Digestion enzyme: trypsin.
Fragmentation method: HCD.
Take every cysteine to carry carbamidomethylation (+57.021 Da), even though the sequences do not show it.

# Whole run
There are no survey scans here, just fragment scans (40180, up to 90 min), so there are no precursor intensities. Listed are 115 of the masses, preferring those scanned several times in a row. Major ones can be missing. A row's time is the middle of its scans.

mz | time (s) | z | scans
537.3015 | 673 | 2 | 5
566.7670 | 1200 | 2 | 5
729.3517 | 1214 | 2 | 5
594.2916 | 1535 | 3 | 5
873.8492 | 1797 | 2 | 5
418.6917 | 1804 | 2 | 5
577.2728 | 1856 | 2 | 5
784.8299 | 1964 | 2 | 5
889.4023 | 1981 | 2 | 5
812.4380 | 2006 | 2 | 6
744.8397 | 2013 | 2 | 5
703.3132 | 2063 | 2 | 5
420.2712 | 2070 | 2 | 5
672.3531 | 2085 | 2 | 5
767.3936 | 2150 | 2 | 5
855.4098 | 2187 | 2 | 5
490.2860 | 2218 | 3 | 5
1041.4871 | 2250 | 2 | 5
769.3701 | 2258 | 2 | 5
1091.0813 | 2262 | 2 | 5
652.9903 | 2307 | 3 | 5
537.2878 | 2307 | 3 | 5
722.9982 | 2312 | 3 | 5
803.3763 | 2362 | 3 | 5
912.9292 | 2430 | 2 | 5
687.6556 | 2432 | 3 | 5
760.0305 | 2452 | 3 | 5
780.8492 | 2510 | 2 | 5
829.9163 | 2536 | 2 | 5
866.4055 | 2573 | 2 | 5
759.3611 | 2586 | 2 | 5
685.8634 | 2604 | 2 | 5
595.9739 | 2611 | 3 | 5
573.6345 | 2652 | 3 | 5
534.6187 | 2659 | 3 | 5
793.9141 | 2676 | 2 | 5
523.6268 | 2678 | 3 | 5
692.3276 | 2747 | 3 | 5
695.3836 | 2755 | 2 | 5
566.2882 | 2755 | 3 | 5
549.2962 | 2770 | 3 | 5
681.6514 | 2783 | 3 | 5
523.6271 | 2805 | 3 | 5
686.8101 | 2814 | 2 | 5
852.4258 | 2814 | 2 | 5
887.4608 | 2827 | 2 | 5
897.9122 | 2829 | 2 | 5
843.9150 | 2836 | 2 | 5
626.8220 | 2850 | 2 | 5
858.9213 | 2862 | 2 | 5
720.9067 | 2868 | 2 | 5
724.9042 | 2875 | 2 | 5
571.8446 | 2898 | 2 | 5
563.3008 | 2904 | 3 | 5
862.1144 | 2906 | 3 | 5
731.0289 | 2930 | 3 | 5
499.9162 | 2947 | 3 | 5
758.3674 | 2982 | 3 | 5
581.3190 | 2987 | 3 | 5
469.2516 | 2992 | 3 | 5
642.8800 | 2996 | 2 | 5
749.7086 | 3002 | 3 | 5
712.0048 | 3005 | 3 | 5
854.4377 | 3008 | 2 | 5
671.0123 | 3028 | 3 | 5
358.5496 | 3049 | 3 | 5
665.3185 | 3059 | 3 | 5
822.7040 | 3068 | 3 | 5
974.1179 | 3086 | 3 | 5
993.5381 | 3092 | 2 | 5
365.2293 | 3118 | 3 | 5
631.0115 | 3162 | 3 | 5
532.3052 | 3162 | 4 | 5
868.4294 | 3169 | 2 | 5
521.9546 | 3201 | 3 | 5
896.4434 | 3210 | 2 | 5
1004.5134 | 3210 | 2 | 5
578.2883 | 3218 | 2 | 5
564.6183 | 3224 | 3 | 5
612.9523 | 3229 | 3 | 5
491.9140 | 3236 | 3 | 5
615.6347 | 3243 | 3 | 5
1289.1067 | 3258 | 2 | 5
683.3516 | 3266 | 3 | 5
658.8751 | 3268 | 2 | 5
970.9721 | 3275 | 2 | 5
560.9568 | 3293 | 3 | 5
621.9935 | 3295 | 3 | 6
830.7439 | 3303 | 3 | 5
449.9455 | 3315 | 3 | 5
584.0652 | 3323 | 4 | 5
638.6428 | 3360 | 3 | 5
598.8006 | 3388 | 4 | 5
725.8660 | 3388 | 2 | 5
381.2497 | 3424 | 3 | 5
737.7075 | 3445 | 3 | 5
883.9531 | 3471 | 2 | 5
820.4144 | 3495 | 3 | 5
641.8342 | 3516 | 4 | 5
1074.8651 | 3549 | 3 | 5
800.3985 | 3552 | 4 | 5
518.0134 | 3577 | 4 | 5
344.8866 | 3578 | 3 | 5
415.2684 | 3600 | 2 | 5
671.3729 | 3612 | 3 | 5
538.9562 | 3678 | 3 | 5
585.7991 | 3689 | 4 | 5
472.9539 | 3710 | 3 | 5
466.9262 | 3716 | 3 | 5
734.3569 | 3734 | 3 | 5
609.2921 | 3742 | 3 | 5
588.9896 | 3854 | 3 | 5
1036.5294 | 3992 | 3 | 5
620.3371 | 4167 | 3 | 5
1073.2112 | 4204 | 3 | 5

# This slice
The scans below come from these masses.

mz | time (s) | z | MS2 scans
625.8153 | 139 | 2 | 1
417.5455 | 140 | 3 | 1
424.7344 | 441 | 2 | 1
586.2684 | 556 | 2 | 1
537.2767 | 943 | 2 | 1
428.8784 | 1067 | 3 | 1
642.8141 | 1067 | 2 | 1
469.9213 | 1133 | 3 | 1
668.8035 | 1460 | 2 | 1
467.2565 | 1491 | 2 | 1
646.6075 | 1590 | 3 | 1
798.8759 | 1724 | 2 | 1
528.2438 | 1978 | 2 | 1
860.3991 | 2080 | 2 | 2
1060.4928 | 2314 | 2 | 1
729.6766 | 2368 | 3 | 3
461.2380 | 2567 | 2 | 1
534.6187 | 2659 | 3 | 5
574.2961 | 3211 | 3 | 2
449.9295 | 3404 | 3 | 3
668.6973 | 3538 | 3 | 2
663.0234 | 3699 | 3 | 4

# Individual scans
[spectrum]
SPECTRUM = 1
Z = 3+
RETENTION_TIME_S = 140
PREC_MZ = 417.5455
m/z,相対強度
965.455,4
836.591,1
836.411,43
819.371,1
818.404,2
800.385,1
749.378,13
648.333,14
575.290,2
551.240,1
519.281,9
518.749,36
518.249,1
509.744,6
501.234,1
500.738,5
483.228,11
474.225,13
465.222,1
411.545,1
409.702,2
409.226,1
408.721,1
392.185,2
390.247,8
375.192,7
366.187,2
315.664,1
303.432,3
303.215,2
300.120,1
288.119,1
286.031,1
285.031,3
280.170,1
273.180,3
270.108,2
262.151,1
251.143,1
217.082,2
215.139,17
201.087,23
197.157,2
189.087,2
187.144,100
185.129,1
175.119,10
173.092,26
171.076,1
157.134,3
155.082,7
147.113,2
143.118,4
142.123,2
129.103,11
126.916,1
ID: TLAESTEESKR
Match confidence: 99%
Peak annotations: a2 = 187.144 | y7 = 836.411 | y9²⁺ = 518.749 | int AE-CO = 173.092 | int AE = 201.087 | b2 = 215.139 | y5 = 648.333 | y6 = 749.378 | y8-H2O²⁺ = 474.225 | y8²⁺ = 483.228 | y1 = 175.119 | y3 = 390.247 | y6²⁺ = 375.192 | y9-H2O²⁺ = 509.744 | y8 = 965.455 | int LA-CO = 157.134 | y6-H2O²⁺ = 366.187 | int ST = 189.087 | y2 = 303.215 | y7-H2O²⁺ = 409.702 | y10²⁺ = 575.290 | int AES-H2O = 270.108 | int ES = 217.082 | y7-H2O = 818.404 | int LA = 185.129 | int AES = 288.119 | parent-H2O³⁺ = 411.545 | int ST-H2O = 171.076 | y4-H2O²⁺ = 251.143 | y5-H2O²⁺ = 315.664

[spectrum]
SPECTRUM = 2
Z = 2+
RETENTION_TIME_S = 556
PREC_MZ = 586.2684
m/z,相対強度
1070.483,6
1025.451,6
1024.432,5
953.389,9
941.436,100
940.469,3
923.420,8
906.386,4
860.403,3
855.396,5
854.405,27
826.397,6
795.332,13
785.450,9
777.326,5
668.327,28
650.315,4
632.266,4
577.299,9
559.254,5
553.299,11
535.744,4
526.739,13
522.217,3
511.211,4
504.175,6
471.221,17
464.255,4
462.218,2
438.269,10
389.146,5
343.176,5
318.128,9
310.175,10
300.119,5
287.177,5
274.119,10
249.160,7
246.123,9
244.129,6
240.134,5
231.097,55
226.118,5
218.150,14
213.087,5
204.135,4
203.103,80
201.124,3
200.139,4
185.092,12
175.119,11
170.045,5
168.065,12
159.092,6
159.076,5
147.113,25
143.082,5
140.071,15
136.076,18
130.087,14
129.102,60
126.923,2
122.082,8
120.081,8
ID: TESWDDKYK
Match confidence: 99%
Peak annotations: y7 = 941.436 | a2 = 203.103 | y1-H2O = 129.102 | b2 = 231.097 | y5 = 668.327 | y6 = 854.405 | y1 = 147.113 | Y immonium = 136.076 | y7²⁺ = 471.221 | y1-NH3 = 130.087 | y8-H2O²⁺ = 526.739 | y4 = 553.299 | y2 = 310.175 | y3 = 438.269 | int SW = 274.119 | int SW-CO = 246.123 | b3 = 318.128 | y7-H2O = 923.420 | int SWDD = 504.175 | W immonium = 159.092 | int DK = 244.129 | y8 = 1070.483 | b3-H2O = 300.119 | b2-H2O = 213.087 | int SWD = 389.146 | y5-H2O = 650.315 | y8²⁺ = 535.744 | int DDKY = 522.217 | y7-H2O²⁺ = 462.218

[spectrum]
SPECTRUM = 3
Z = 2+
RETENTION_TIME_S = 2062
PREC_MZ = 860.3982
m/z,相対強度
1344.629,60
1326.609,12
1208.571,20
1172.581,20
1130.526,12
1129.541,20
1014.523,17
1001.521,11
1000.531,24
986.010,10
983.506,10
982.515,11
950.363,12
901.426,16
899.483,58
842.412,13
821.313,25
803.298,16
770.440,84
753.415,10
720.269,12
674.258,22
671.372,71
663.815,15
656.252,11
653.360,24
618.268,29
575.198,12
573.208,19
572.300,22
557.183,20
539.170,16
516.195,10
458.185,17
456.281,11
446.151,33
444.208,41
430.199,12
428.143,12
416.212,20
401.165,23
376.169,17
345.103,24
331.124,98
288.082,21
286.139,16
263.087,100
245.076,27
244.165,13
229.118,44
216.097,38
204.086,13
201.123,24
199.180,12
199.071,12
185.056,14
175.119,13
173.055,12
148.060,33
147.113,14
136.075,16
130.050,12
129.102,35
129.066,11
ID: TNDLKVVETGDGDLDE
Match confidence: 99%
Peak annotations: y2 = 263.087 | b3 = 331.124 | b7 = 770.440 | b6 = 671.372 | b13 = 1344.629 | b8 = 899.483 | int DL = 229.118 | b4 = 444.208 | b2 = 216.097 | y1 = 148.060 | y2-H2O = 245.076 | y8 = 821.313 | b9 = 1000.531 | int GDGD = 345.103 | b6-H2O = 653.360 | int DL-CO = 201.123 | int DGDL = 401.165 | b5 = 572.300 | int DGD = 288.082 | b11 = 1172.581 | a4 = 416.212 | y3 = 376.169 | int GDL = 286.139 | y8-H2O = 803.298 | b13-H2O²⁺ = 663.815 | y9 = 950.363 | y7 = 720.269 | y1-H2O = 130.050 | b2-NH3 = 199.071 | int GD = 173.055 | b13-H2O = 1326.609 | int DLKV = 456.281 | b9-H2O = 982.515 | b9-NH3 = 983.506 | b7-NH3 = 753.415

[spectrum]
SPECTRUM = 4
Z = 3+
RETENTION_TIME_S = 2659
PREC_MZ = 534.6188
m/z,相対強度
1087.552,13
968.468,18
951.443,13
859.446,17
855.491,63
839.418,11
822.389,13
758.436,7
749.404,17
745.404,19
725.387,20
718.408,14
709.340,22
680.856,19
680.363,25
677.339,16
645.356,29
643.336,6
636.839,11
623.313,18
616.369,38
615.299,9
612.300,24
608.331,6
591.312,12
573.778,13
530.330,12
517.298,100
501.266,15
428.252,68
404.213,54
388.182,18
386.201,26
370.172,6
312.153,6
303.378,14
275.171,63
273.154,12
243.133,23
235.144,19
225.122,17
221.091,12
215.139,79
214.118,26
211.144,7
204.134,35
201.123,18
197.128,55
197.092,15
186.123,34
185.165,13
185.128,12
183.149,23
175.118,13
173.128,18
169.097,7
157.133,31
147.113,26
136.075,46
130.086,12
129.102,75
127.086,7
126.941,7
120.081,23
ID: ELSGKDINEVIEAGK
Match confidence: 99%
Peak annotations: y5 = 517.298 | a2 = 215.139 | y1-H2O = 129.102 | y3 = 275.171 | y4 = 404.213 | y6 = 616.369 | y2 = 204.134 | y2-H2O = 186.123 | y1 = 147.113 | y4-H2O = 386.201 | y13²⁺ = 680.363 | b6-H2O = 612.300 | b2 = 243.133 | b7-H2O = 725.387 | y7 = 745.404 | int LS-CO = 173.128 | b9-H2O = 968.468 | int SGKD = 388.182 | int LS = 201.123 | b2-H2O = 225.122 | y8 = 859.446 | y10 = 1087.552 | int SGK = 273.154 | b11-NH3²⁺ = 591.312 | y1-NH3 = 130.086 | y12²⁺ = 636.839 | b8-H2O = 839.418 | b3-H2O = 312.153 | y11²⁺ = 608.331

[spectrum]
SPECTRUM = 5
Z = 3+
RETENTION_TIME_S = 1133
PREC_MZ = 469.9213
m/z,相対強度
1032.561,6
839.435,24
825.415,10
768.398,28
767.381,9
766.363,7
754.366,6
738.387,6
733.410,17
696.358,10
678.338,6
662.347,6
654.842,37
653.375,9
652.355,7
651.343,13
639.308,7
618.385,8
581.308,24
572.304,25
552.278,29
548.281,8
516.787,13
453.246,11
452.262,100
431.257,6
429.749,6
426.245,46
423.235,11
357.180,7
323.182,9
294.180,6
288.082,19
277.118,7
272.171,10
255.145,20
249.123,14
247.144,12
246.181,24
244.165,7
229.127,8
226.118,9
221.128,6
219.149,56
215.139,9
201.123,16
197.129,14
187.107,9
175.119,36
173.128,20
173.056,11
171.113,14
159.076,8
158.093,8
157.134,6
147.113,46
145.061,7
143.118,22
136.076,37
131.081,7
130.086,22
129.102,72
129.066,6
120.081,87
ID: VFEGNKDATSIVK
Match confidence: 99%
Peak annotations: F immonium = 120.081 | y1-H2O = 129.102 | a2 = 219.149 | y1 = 147.113 | y12²⁺ = 654.842 | y11-H2O²⁺ = 572.304 | y11²⁺ = 581.308 | y2 = 246.181 | y1-NH3 = 130.086 | y7 = 733.410 | y10²⁺ = 516.787 | b2 = 247.144 | y4-NH3²⁺ = 215.139 | y6 = 618.385 | y8²⁺ = 431.257 | y10 = 1032.561
Looks chimeric with: DGDVETFR/2 at m/z 469.71, with b2 = 173.056 | y1 = 175.119 | b3 = 288.082 | y3 = 423.235 | y4 = 552.278 | y5 = 651.343

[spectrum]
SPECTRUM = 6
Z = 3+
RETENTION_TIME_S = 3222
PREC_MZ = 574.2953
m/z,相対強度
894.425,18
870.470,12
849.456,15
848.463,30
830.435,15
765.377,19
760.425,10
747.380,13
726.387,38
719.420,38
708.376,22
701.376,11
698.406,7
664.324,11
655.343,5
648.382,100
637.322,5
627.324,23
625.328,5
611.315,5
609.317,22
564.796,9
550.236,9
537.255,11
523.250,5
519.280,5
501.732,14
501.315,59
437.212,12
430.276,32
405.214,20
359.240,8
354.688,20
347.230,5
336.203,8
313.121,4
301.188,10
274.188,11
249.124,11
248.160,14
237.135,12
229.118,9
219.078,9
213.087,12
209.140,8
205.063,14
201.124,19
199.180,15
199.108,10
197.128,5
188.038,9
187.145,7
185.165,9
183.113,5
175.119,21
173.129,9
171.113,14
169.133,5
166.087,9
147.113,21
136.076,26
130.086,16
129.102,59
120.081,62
ID: TPGKEAAAM[Oxidation]EAFAAALR
Match confidence: 99%
Peak annotations: y6 = 648.382 | F immonium = 120.081 | y5 = 501.315 | y7 = 719.420 | y4 = 430.276 | y8 = 848.463 | y1 = 175.119 | b8-H2O²⁺ = 354.688 | b16-NH3²⁺ = 765.377 | b10²⁺ = 501.732 | a2 = 171.113 | b9²⁺ = 437.212 | b11²⁺ = 537.255 | b2 = 199.108 | int AM[Oxidation] = 219.078 | y3 = 359.240 | b7 = 655.343

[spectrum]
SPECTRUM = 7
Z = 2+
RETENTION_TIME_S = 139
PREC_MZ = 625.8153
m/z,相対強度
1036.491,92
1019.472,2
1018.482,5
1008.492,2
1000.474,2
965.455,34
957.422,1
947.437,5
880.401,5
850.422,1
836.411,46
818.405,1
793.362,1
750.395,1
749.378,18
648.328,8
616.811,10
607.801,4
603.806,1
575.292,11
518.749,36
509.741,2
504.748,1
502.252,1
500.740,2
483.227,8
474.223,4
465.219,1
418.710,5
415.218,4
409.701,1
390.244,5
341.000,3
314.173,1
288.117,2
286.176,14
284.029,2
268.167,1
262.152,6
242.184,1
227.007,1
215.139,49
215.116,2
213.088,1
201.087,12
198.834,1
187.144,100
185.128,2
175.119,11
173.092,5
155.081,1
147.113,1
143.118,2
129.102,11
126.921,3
Same neutral mass as scan 1, at another charge and at about the same time. Recurring here: that scan's y3, y5, y6, y7, y8, y8²⁺, y9²⁺ and y10²⁺.
ID: TLAESTEESKR
Match confidence: 99%
Peak annotations: a2 = 187.144 | y9 = 1036.491 | b2 = 215.139 | y7 = 836.411 | y9²⁺ = 518.749 | y8 = 965.455 | y6 = 749.378 | b3 = 286.176 | int AE = 201.087 | y10²⁺ = 575.292 | y1 = 175.119 | parent-H2O²⁺ = 616.811 | y8²⁺ = 483.227 | y5 = 648.328 | y7²⁺ = 418.710 | y9-H2O = 1018.482 | y3 = 390.244 | y8-H2O = 947.437 | int AE-CO = 173.092 | y8-H2O²⁺ = 474.223 | b4 = 415.218 | y9-H2O²⁺ = 509.741 | int LA = 185.128 | int AES = 288.117 | y9-NH3 = 1019.472 | b3-H2O = 268.167 | int LAE = 314.173 | y7-H2O = 818.405 | y7-H2O²⁺ = 409.701 | b5 = 502.252

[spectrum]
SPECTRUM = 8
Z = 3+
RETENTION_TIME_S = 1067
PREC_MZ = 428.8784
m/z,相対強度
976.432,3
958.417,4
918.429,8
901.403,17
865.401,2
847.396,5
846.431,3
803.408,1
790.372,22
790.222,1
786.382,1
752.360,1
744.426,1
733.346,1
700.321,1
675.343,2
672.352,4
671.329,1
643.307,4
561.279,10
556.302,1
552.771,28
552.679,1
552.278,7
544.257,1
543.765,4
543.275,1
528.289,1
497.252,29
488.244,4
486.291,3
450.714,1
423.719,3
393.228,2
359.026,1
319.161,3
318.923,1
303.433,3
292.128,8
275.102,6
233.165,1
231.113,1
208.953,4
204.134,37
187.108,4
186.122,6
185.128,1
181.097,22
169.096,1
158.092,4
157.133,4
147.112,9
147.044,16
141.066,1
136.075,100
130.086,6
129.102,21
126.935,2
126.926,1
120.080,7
ID: YQFLREEDGK
Match confidence: 99%
Peak annotations: Y immonium = 136.075 | y2 = 204.134 | y8²⁺ = 497.252 | y9-NH3²⁺ = 552.771 | y1-H2O = 129.102 | y9²⁺ = 561.279 | y1 = 147.112 | b2 = 292.128 | b4 = 552.278 | F immonium = 120.080 | y1-NH3 = 130.086 | b2-NH3 = 275.102 | y2-H2O = 186.122 | y2-NH3 = 187.108 | y8-H2O²⁺ = 488.244 | y7²⁺ = 423.719 | y3 = 319.161 | y7 = 846.431 | y6 = 733.346

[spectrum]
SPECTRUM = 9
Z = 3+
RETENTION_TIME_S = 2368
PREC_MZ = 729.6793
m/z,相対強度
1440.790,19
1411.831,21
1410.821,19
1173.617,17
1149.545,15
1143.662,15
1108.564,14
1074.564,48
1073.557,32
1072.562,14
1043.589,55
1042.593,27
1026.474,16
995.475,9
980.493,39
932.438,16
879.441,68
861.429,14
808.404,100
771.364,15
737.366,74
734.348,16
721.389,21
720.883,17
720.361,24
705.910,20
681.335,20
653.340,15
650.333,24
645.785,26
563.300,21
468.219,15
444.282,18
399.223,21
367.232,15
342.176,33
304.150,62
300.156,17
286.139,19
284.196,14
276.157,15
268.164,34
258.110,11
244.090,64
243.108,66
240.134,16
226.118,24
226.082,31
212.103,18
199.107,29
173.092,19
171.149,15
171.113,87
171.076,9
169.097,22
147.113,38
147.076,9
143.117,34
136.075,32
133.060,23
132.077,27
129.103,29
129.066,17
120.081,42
ID: VALDFEQEM[Oxidation]QTAASSSSLEK
Match confidence: 99%
Peak annotations: y8 = 808.404 | b2 = 171.113 | y7 = 737.366 | y9 = 879.441 | F immonium = 120.081 | y10 = 980.493 | y1 = 147.113 | a2 = 143.117 | y1-H2O = 129.103 | y6 = 650.333 | y5 = 563.300 | b4 = 399.223 | int ALD = 300.156 | b8 = 932.438 | y2 = 276.157 | b3 = 284.196 | y9-H2O = 861.429

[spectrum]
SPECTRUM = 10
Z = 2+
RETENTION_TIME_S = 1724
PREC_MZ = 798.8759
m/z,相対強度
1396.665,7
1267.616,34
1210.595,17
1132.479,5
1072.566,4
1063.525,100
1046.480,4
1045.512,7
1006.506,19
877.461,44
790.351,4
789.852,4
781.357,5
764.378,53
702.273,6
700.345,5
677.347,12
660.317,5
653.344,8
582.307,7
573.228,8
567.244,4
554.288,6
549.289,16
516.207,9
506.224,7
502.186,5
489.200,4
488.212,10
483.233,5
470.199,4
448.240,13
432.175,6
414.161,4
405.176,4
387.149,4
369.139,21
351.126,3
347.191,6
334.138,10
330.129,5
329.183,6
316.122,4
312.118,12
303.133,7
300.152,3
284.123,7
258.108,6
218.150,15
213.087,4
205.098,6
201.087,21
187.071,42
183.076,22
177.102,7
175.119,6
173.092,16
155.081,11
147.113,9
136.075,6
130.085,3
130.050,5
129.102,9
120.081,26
ID: EAEGFGELSQTTEAK
Match confidence: 99%
Peak annotations: y10 = 1063.525 | y7 = 764.378 | y8 = 877.461 | int EG = 187.071 | y12 = 1267.616 | F immonium = 120.081 | b2-H2O = 183.076 | b2 = 201.087 | b4-H2O = 369.139 | y9 = 1006.506 | y11 = 1210.595 | a2 = 173.092 | y5 = 549.289 | y2 = 218.150 | y4 = 448.240 | b3-H2O = 312.118 | y6 = 677.347 | int EGF = 334.138 | b5-H2O = 516.207 | y1-H2O = 129.102 | y1 = 147.113 | b6-H2O = 573.228 | y10-H2O = 1045.512 | y13 = 1396.665 | int GF-CO = 177.102 | y3 = 347.191 | y3-H2O = 329.183 | int GF = 205.098 | int AEG = 258.108 | b7-H2O = 702.273 | b3 = 330.129 | y6-NH3 = 660.317 | b11-NH3 = 1132.479 | int AEGF = 405.176 | b4 = 387.149 | y1-NH3 = 130.085

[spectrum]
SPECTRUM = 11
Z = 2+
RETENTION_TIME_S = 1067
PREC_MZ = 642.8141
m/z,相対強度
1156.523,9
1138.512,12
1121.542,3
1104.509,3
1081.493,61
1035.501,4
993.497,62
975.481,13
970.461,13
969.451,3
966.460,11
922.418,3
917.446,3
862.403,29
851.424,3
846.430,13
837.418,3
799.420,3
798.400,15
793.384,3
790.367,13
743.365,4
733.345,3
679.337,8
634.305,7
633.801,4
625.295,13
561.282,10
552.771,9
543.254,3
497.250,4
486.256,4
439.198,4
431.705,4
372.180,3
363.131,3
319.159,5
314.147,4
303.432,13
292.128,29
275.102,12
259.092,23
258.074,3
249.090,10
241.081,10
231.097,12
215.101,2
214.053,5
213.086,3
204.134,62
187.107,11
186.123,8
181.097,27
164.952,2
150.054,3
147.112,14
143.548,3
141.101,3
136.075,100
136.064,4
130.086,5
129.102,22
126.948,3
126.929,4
The same neutral mass as scan 8, in a different charge state and at about the same time. The peaks in common include that scan's b2, y1, y2, y3, y6, y7, y8²⁺ and y9²⁺.
ID: YQFLREEDGK
Match confidence: 99%
Peak annotations: Y immonium = 136.075 | y8 = 993.497 | y2 = 204.134 | b8 = 1081.493 | b2 = 292.128 | int EE = 259.092 | y1-H2O = 129.102 | y1 = 147.112 | y7 = 846.430 | y8-H2O = 975.481 | b9 = 1138.512 | b2-NH3 = 275.102 | int EE-CO = 231.097 | y2-NH3 = 187.107 | b7 = 966.460 | int EE-H2O = 241.081 | y9²⁺ = 561.282 | y9-NH3²⁺ = 552.771 | y2-H2O = 186.123 | parent-NH3²⁺ = 634.305 | y3 = 319.159 | y1-NH3 = 130.086 | b3 = 439.198 | parent-H2O²⁺ = 633.801 | y8²⁺ = 497.250 | y6 = 733.345 | b6 = 837.418
Looks chimeric with: TM[Oxidation]IENPNFSSK/2 at m/z 642.30, with b2 = 249.090 | y6 = 679.337 | y7 = 793.384 | y8 = 922.418 | y9 = 1035.501

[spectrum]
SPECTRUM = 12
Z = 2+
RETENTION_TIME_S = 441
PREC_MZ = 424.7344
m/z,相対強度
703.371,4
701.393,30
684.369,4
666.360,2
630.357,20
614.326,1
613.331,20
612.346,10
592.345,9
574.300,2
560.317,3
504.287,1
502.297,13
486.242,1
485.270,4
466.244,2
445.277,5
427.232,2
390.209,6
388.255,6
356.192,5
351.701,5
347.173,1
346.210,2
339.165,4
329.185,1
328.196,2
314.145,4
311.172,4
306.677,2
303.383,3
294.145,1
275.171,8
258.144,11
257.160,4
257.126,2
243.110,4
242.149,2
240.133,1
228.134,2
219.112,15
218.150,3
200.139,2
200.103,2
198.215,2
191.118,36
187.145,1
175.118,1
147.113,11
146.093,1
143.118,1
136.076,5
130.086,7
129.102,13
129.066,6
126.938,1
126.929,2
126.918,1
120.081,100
ID: FAQNIQK
Match confidence: 99%
Peak annotations: F immonium = 120.081 | a2 = 191.118 | y6 = 701.393 | y5 = 630.357 | y5-NH3 = 613.331 | b2 = 219.112 | y1-H2O = 129.102 | y4 = 502.297 | y1 = 147.113 | y2-NH3 = 258.144 | y2 = 275.171 | y1-NH3 = 130.086 | y3 = 388.255 | int QNI = 356.192 | y2-H2O = 257.160 | y6-NH3 = 684.369 | int QN = 243.110 | y4-NH3 = 485.270 | int AQN = 314.145 | int AQ = 200.103 | int NI = 228.134 | b5 = 574.300 | int IQ = 242.149 | int NI-CO = 200.139 | int AQNI = 427.232 | b3 = 347.173

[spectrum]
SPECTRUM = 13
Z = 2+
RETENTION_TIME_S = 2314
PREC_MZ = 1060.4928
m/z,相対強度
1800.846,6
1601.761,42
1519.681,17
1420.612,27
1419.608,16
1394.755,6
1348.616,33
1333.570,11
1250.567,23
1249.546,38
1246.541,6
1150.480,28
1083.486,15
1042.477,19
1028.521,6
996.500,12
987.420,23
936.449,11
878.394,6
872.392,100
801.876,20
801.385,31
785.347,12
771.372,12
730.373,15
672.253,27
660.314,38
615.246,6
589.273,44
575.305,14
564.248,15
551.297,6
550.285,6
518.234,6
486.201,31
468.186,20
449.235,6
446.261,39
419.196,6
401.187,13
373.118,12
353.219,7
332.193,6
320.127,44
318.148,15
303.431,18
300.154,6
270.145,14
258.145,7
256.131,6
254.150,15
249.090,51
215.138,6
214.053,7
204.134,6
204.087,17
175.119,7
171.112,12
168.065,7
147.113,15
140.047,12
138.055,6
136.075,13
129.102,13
ID: TM[Oxidation]APTPGVVVYDPDAPCGAGK at M+1
Match confidence: 99%
Peak annotations: y9 = 872.392 | b2 = 249.090 | y6 = 589.273 | b3 = 320.127 | y16 = 1601.761 | y7 = 660.314 | y12 = 1249.546 | y13 = 1348.616 | y16²⁺ = 801.385 | y11 = 1150.480 | y10 = 987.420 | y1 = 147.113 | int PGV = 254.150 | int APT = 270.145 | Y immonium = 136.075 | y1-H2O = 129.102 | b8 = 771.372 | y3-NH3 = 258.145 | int PGVV = 353.219 | b3-CH4SO = 256.131 | y4 = 332.193 | y2 = 204.134

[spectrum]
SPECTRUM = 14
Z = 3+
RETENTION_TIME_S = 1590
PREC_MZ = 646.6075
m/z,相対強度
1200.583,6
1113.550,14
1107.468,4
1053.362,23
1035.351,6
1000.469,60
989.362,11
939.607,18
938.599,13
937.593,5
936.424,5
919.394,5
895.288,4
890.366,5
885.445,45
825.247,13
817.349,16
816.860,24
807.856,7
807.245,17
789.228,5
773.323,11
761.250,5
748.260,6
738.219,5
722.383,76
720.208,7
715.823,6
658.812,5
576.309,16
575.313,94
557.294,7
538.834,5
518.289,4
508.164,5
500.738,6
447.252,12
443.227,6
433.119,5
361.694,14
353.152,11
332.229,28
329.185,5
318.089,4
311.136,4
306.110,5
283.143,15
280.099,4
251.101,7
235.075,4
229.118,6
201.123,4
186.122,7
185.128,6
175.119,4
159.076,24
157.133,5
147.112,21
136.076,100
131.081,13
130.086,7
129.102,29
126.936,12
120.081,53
ID: TGM[Oxidation]SDDDSLDYFGADGKK
Match confidence: 99%
Peak annotations: Y immonium = 136.076 | y6 = 575.313 | y7 = 722.383 | y9 = 1000.469 | F immonium = 120.081 | y8 = 885.445 | y1-H2O = 129.102 | y3 = 332.229 | y15²⁺ = 816.860 | b2 = 159.076 | b10 = 1053.362 | y1 = 147.112 | b8-H2O = 807.245 | int YF-CO = 283.143 | y10 = 1113.550 | y7²⁺ = 361.694 | a2 = 131.081 | b8 = 825.247 | y4 = 447.252 | b10-CH4SO = 989.362 | y14²⁺ = 773.323 | int GK = 186.122 | y6-H2O = 557.294 | b7-H2O = 720.208 | y15-H2O²⁺ = 807.856 | y1-NH3 = 130.086 | y13²⁺ = 715.823 | y8²⁺ = 443.227 | b10-H2O = 1035.351 | y11 = 1200.583 | int LD = 229.118 | y9²⁺ = 500.738 | b7 = 738.219 | b3 = 306.110 | b5 = 508.164 | int SDDD = 433.119 | b8-CH4SO = 761.250 | y16²⁺ = 890.366 | y5 = 518.289 | int M[Oxidation]S = 235.075 | int SDD = 318.089 | int SL = 201.123 | int YF = 311.136

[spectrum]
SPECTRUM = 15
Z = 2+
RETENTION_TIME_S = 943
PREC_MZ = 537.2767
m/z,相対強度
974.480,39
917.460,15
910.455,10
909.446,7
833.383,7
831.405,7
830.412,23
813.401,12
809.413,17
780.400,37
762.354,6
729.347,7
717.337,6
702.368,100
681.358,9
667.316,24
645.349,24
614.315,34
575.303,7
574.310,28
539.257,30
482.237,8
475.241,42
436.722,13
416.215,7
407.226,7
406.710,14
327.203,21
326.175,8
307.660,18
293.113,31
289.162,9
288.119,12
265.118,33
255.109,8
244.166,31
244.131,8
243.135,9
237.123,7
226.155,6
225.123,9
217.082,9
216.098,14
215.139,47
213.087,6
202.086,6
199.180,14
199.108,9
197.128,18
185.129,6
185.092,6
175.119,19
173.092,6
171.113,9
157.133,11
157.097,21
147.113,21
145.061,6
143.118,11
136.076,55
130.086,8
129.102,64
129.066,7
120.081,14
ID: VGSQGAVWNR
Match confidence: 99%
Peak annotations: y6 = 702.368 | a2 = 129.102 | y3 = 475.241 | y9 = 974.480 | y4 = 574.310 | y5 = 645.349 | b2 = 157.097 | y1 = 175.119 | y8 = 917.460 | y7-NH3 = 813.401 | y2 = 289.162 | b3 = 244.131 | b6-H2O = 482.237

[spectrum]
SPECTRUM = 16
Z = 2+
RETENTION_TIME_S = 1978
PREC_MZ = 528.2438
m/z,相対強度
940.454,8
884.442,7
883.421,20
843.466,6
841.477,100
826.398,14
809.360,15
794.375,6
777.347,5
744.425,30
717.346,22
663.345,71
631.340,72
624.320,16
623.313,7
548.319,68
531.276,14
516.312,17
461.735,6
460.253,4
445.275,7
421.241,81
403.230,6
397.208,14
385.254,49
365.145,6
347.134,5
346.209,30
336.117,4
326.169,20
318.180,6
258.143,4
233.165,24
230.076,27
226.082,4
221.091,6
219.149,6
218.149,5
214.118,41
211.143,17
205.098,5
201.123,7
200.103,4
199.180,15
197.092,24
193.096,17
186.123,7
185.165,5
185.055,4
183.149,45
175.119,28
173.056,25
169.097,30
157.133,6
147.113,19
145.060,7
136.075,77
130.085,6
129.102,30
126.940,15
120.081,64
ID: unknown

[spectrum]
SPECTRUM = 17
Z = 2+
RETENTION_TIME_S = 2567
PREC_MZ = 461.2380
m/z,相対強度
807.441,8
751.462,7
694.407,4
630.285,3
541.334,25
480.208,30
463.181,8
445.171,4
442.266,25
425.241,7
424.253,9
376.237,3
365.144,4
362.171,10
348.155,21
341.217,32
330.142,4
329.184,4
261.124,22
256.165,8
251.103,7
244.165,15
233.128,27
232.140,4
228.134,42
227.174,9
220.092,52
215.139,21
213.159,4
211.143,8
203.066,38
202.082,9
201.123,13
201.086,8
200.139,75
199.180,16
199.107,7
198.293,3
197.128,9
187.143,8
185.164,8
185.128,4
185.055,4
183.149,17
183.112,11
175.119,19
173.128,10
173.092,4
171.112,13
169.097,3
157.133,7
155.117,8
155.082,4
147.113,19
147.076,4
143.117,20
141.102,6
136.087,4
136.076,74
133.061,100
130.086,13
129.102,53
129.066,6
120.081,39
ID: NLLTPYSN
Match confidence: 75%
Peak annotations: y1 = 133.061 | a2 = 200.139 | Y immonium = 136.076 | y2 = 220.092 | b2 = 228.134 | y2-NH3 = 203.066 | b3 = 341.217 | y4 = 480.208 | int PY-CO = 233.128 | b4 = 442.266 | int PY = 261.124 | int LT = 215.139 | int PYS = 348.155 | int LL-CO = 199.180 | int TP-CO = 171.112 | int TPY = 362.171 | y2-H2O = 202.082 | int LL = 227.174 | int LT-H2O = 197.128 | b4-H2O = 424.253 | int LT-CO = 187.143 | y4-NH3 = 463.181 | int TP = 199.107 | int YS = 251.103 | b4-NH3 = 425.241 | int PYS-H2O = 330.142 | y3-H2O = 365.144

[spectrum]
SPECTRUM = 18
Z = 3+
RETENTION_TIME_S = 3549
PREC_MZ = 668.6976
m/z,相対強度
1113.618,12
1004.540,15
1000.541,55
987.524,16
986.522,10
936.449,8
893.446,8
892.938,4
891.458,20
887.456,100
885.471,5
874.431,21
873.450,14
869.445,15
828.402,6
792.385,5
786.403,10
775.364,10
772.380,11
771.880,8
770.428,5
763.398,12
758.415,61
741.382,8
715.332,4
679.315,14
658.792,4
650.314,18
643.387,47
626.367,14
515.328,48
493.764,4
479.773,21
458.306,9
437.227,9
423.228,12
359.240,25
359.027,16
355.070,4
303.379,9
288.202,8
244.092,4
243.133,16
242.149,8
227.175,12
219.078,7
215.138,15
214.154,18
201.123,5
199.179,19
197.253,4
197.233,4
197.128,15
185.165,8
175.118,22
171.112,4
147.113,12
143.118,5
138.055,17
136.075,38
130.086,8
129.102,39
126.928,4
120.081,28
ID: QISKDYGVLLEDQGVALR
Match confidence: 99%
Peak annotations: y8 = 887.456 | y7 = 758.415 | y9 = 1000.541 | y5 = 515.328 | y6 = 643.387 | Y immonium = 136.075 | y3 = 359.240 | y1 = 175.118 | b8-NH3 = 874.431 | b8 = 891.458 | int LL-CO = 199.179 | a2 = 214.154 | int LE = 243.133 | b9 = 1004.540 | int LE-CO = 215.138 | y8-H2O = 869.445 | b8-H2O = 873.450 | y6-NH3 = 626.367 | int LL = 227.175 | y10 = 1113.618 | b7-NH3 = 775.364 | b9-H2O = 986.522 | y4 = 458.306 | b8-H2O²⁺ = 437.227 | y7-NH3 = 741.382 | b2 = 242.149 | y2 = 288.202 | b7 = 792.385 | int VA-CO = 143.118 | int IS = 201.123 | int DQ = 244.092 | int VA = 171.112 | b9-H2O²⁺ = 493.764

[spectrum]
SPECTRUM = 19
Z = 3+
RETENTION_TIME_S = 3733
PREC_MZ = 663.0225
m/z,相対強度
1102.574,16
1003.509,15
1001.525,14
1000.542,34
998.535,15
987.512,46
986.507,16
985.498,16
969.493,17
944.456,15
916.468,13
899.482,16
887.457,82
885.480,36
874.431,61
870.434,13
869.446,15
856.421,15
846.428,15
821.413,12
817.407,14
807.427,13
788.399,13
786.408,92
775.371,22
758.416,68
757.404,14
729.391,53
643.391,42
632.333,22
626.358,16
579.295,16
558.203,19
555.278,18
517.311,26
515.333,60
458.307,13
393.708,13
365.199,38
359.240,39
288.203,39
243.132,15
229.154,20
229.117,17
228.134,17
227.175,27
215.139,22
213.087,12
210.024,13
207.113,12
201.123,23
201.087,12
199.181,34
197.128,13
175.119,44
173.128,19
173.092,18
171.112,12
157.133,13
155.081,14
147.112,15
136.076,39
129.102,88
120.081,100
Relative to scan 18, this peptide measures about 17.03 Da lighter. The peaks in common include scan 18's y2, y3, y4, y5, y6, y7, y8 and y9. Moved by the same mass: scan 18's b8 to 874.431, b9 to 987.512.
ID: Q[Ammonia-loss]ISKDYGVLLEDQGVALR
Match confidence: 70%
Peak annotations: y8 = 887.457 | y7 = 758.416 | b8 = 874.431 | y5 = 515.333 | b9 = 987.512 | y1 = 175.119 | y6 = 643.391 | Y immonium = 136.076 | y2 = 288.203 | y3 = 359.240 | y9 = 1000.542 | int LL-CO = 199.181 | int LL = 227.175 | int IS = 201.123 | int LE-CO = 215.139 | int IS-CO = 173.128 | b5 = 555.278 | int GVA = 228.134 | y6-NH3 = 626.358 | b8-H2O = 856.421 | int LE = 243.132 | y8-H2O = 869.446 | y8-NH3 = 870.434 | y4 = 458.307 | a2 = 197.128 | int VA = 171.112 | b2-H2O = 207.113

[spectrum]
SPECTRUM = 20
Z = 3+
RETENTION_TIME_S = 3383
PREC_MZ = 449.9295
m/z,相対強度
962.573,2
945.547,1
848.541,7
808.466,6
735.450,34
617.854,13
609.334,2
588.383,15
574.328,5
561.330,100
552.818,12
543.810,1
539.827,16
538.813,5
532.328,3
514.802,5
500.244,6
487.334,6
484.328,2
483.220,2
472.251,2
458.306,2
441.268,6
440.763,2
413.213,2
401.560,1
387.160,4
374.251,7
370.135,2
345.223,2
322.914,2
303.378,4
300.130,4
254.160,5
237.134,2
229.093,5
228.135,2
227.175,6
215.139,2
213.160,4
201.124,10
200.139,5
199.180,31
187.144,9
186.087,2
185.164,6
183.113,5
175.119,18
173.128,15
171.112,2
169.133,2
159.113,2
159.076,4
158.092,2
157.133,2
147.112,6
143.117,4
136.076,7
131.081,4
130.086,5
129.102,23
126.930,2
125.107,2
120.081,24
ID: LSANNIFTIAKR
Match confidence: 99%
Peak annotations: y6 = 735.450 | F immonium = 120.081 | y1 = 175.119 | y5 = 588.383 | a2 = 173.128 | y11²⁺ = 617.854 | b2 = 201.124 | y3 = 374.251 | y7 = 848.541 | b5 = 500.244 | y4 = 487.334 | y10²⁺ = 574.328 | y9²⁺ = 538.813 | b2-H2O = 183.113 | int ANN = 300.130 | int SANN = 387.160 | y11-NH3²⁺ = 609.334 | b5-NH3 = 483.220 | int ANNI = 413.213 | y8 = 962.573 | y1-NH3 = 158.092 | a5 = 472.251 | y8-NH3 = 945.547

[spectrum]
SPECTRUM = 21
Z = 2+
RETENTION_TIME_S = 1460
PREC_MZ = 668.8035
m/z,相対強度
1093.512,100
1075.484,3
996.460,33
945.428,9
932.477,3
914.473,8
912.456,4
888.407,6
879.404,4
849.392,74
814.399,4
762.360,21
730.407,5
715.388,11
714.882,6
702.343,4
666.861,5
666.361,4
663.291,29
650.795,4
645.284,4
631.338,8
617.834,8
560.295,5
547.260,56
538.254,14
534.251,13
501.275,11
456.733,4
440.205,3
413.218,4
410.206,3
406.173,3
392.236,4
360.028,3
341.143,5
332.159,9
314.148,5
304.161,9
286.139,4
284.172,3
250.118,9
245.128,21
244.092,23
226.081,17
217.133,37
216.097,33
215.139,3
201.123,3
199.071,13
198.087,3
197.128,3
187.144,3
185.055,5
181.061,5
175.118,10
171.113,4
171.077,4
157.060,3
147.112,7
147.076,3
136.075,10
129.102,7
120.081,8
ID: NEPFSVETEER
Match confidence: 99%
Peak annotations: y9 = 1093.512 | y7 = 849.392 | y9²⁺ = 547.260 | int PF-CO = 217.133 | a2 = 216.097 | y8 = 996.460 | y5 = 663.291 | b2 = 244.092 | y6 = 762.360 | int PF = 245.128 | b2-H2O = 226.081 | y9-H2O²⁺ = 538.254 | y4 = 534.251 | y1 = 175.118 | y2 = 304.161 | int PFS = 332.159 | F immonium = 120.081 | b3 = 341.143 | int PFS-H2O = 314.148 | y5-H2O = 645.284

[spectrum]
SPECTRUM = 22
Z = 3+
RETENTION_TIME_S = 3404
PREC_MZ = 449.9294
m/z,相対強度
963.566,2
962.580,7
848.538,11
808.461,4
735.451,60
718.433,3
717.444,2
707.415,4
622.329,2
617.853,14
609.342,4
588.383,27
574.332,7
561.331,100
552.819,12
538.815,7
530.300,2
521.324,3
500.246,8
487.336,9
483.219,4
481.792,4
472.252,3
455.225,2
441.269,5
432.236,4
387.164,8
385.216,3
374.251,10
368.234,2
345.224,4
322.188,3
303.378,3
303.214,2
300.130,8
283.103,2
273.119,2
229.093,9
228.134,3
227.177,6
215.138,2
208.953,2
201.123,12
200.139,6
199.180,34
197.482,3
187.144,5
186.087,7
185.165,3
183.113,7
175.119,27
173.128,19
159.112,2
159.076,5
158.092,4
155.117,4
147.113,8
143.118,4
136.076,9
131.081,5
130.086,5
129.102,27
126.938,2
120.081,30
The same precursor as scan 20 and at about the same time. The peaks in common include that scan's y4, y5, y6, y7, y8, y9²⁺, y10²⁺ and y11²⁺.
ID: LSANNIFTIAKR
Match confidence: 99%
Peak annotations: y6 = 735.451 | F immonium = 120.081 | y5 = 588.383 | y1 = 175.119 | a2 = 173.128 | y11²⁺ = 617.853 | b2 = 201.123 | y7 = 848.538 | y3 = 374.251 | y4 = 487.336 | int NN = 229.093 | int ANN = 300.130 | b5 = 500.246 | int SANN = 387.164 | b2-H2O = 183.113 | int AN = 186.087 | y10²⁺ = 574.332 | y8 = 962.580 | y9²⁺ = 538.815 | int AK = 200.139 | int TI-CO = 187.144 | int SA-CO = 131.081 | int SA = 159.076 | b5-NH3 = 483.219 | y1-NH3 = 158.092 | y8²⁺ = 481.792 | y11-NH3²⁺ = 609.342 | a5 = 472.252 | int NI = 228.134 | y9-NH3²⁺ = 530.300 | y6-H2O = 717.444 | y2 = 303.214 | y6²⁺ = 368.234 | int SAN = 273.119 | int TI = 215.138

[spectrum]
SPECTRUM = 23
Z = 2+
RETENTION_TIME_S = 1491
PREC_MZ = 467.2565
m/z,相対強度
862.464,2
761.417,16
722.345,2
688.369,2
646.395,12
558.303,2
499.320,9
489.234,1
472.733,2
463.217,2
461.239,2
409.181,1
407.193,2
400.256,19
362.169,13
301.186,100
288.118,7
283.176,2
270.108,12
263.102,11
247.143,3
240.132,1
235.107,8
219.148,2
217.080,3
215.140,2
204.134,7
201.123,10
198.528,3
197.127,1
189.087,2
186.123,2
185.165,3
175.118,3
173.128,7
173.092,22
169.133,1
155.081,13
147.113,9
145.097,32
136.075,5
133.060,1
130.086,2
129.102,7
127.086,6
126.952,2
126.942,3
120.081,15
ID: ATDFVVPGK
Match confidence: 99%
Peak annotations: y3 = 301.186 | a2 = 145.097 | b2 = 173.092 | y4 = 400.256 | y7 = 761.417 | F immonium = 120.081 | int DFV = 362.169 | b2-H2O = 155.081 | b3-H2O = 270.108 | y6 = 646.395 | int DF = 263.102 | y5 = 499.320 | y1 = 147.113 | int DF-CO = 235.107 | y1-H2O = 129.102 | y2 = 204.134 | b3 = 288.118 | int FV = 247.143 | int TD = 217.080 | y1-NH3 = 130.086 | y3-H2O = 283.176 | int TDFV = 463.217 | int TD-CO = 189.087 | y2-H2O = 186.123 | y8 = 862.464 | int DFVV = 461.239 | int FV-CO = 219.148 | int VP-CO = 169.133 | int VP = 197.127

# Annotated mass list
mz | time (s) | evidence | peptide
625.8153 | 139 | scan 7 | TLAESTEESKR
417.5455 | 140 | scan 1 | TLAESTEESKR
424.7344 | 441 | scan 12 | FAQNIQK
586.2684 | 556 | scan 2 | TESWDDKYK
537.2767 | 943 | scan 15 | VGSQGAVWNR
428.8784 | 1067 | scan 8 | YQFLREEDGK
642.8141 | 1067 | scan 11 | YQFLREEDGK
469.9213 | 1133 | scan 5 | VFEGNKDATSIVK
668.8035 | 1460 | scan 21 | NEPFSVETEER
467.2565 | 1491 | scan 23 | ATDFVVPGK
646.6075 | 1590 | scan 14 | TGM[Oxidation]SDDDSLDYFGADGKK
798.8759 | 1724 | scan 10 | EAEGFGELSQTTEAK
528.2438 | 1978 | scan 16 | no label
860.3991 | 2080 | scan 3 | TNDLKVVETGDGDLDE
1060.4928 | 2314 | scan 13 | TM[Oxidation]APTPGVVVYDPDAPCGAGK at M+1
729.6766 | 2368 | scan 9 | VALDFEQEM[Oxidation]QTAASSSSLEK
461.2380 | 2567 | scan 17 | NLLTPYSN (uncertain)
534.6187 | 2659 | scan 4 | ELSGKDINEVIEAGK
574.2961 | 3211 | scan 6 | TPGKEAAAM[Oxidation]EAFAAALR
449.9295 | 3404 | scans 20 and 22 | LSANNIFTIAKR
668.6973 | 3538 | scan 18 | QISKDYGVLLEDQGVALR
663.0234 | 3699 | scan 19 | Q[Ammonia-loss]ISKDYGVLLEDQGVALR (uncertain)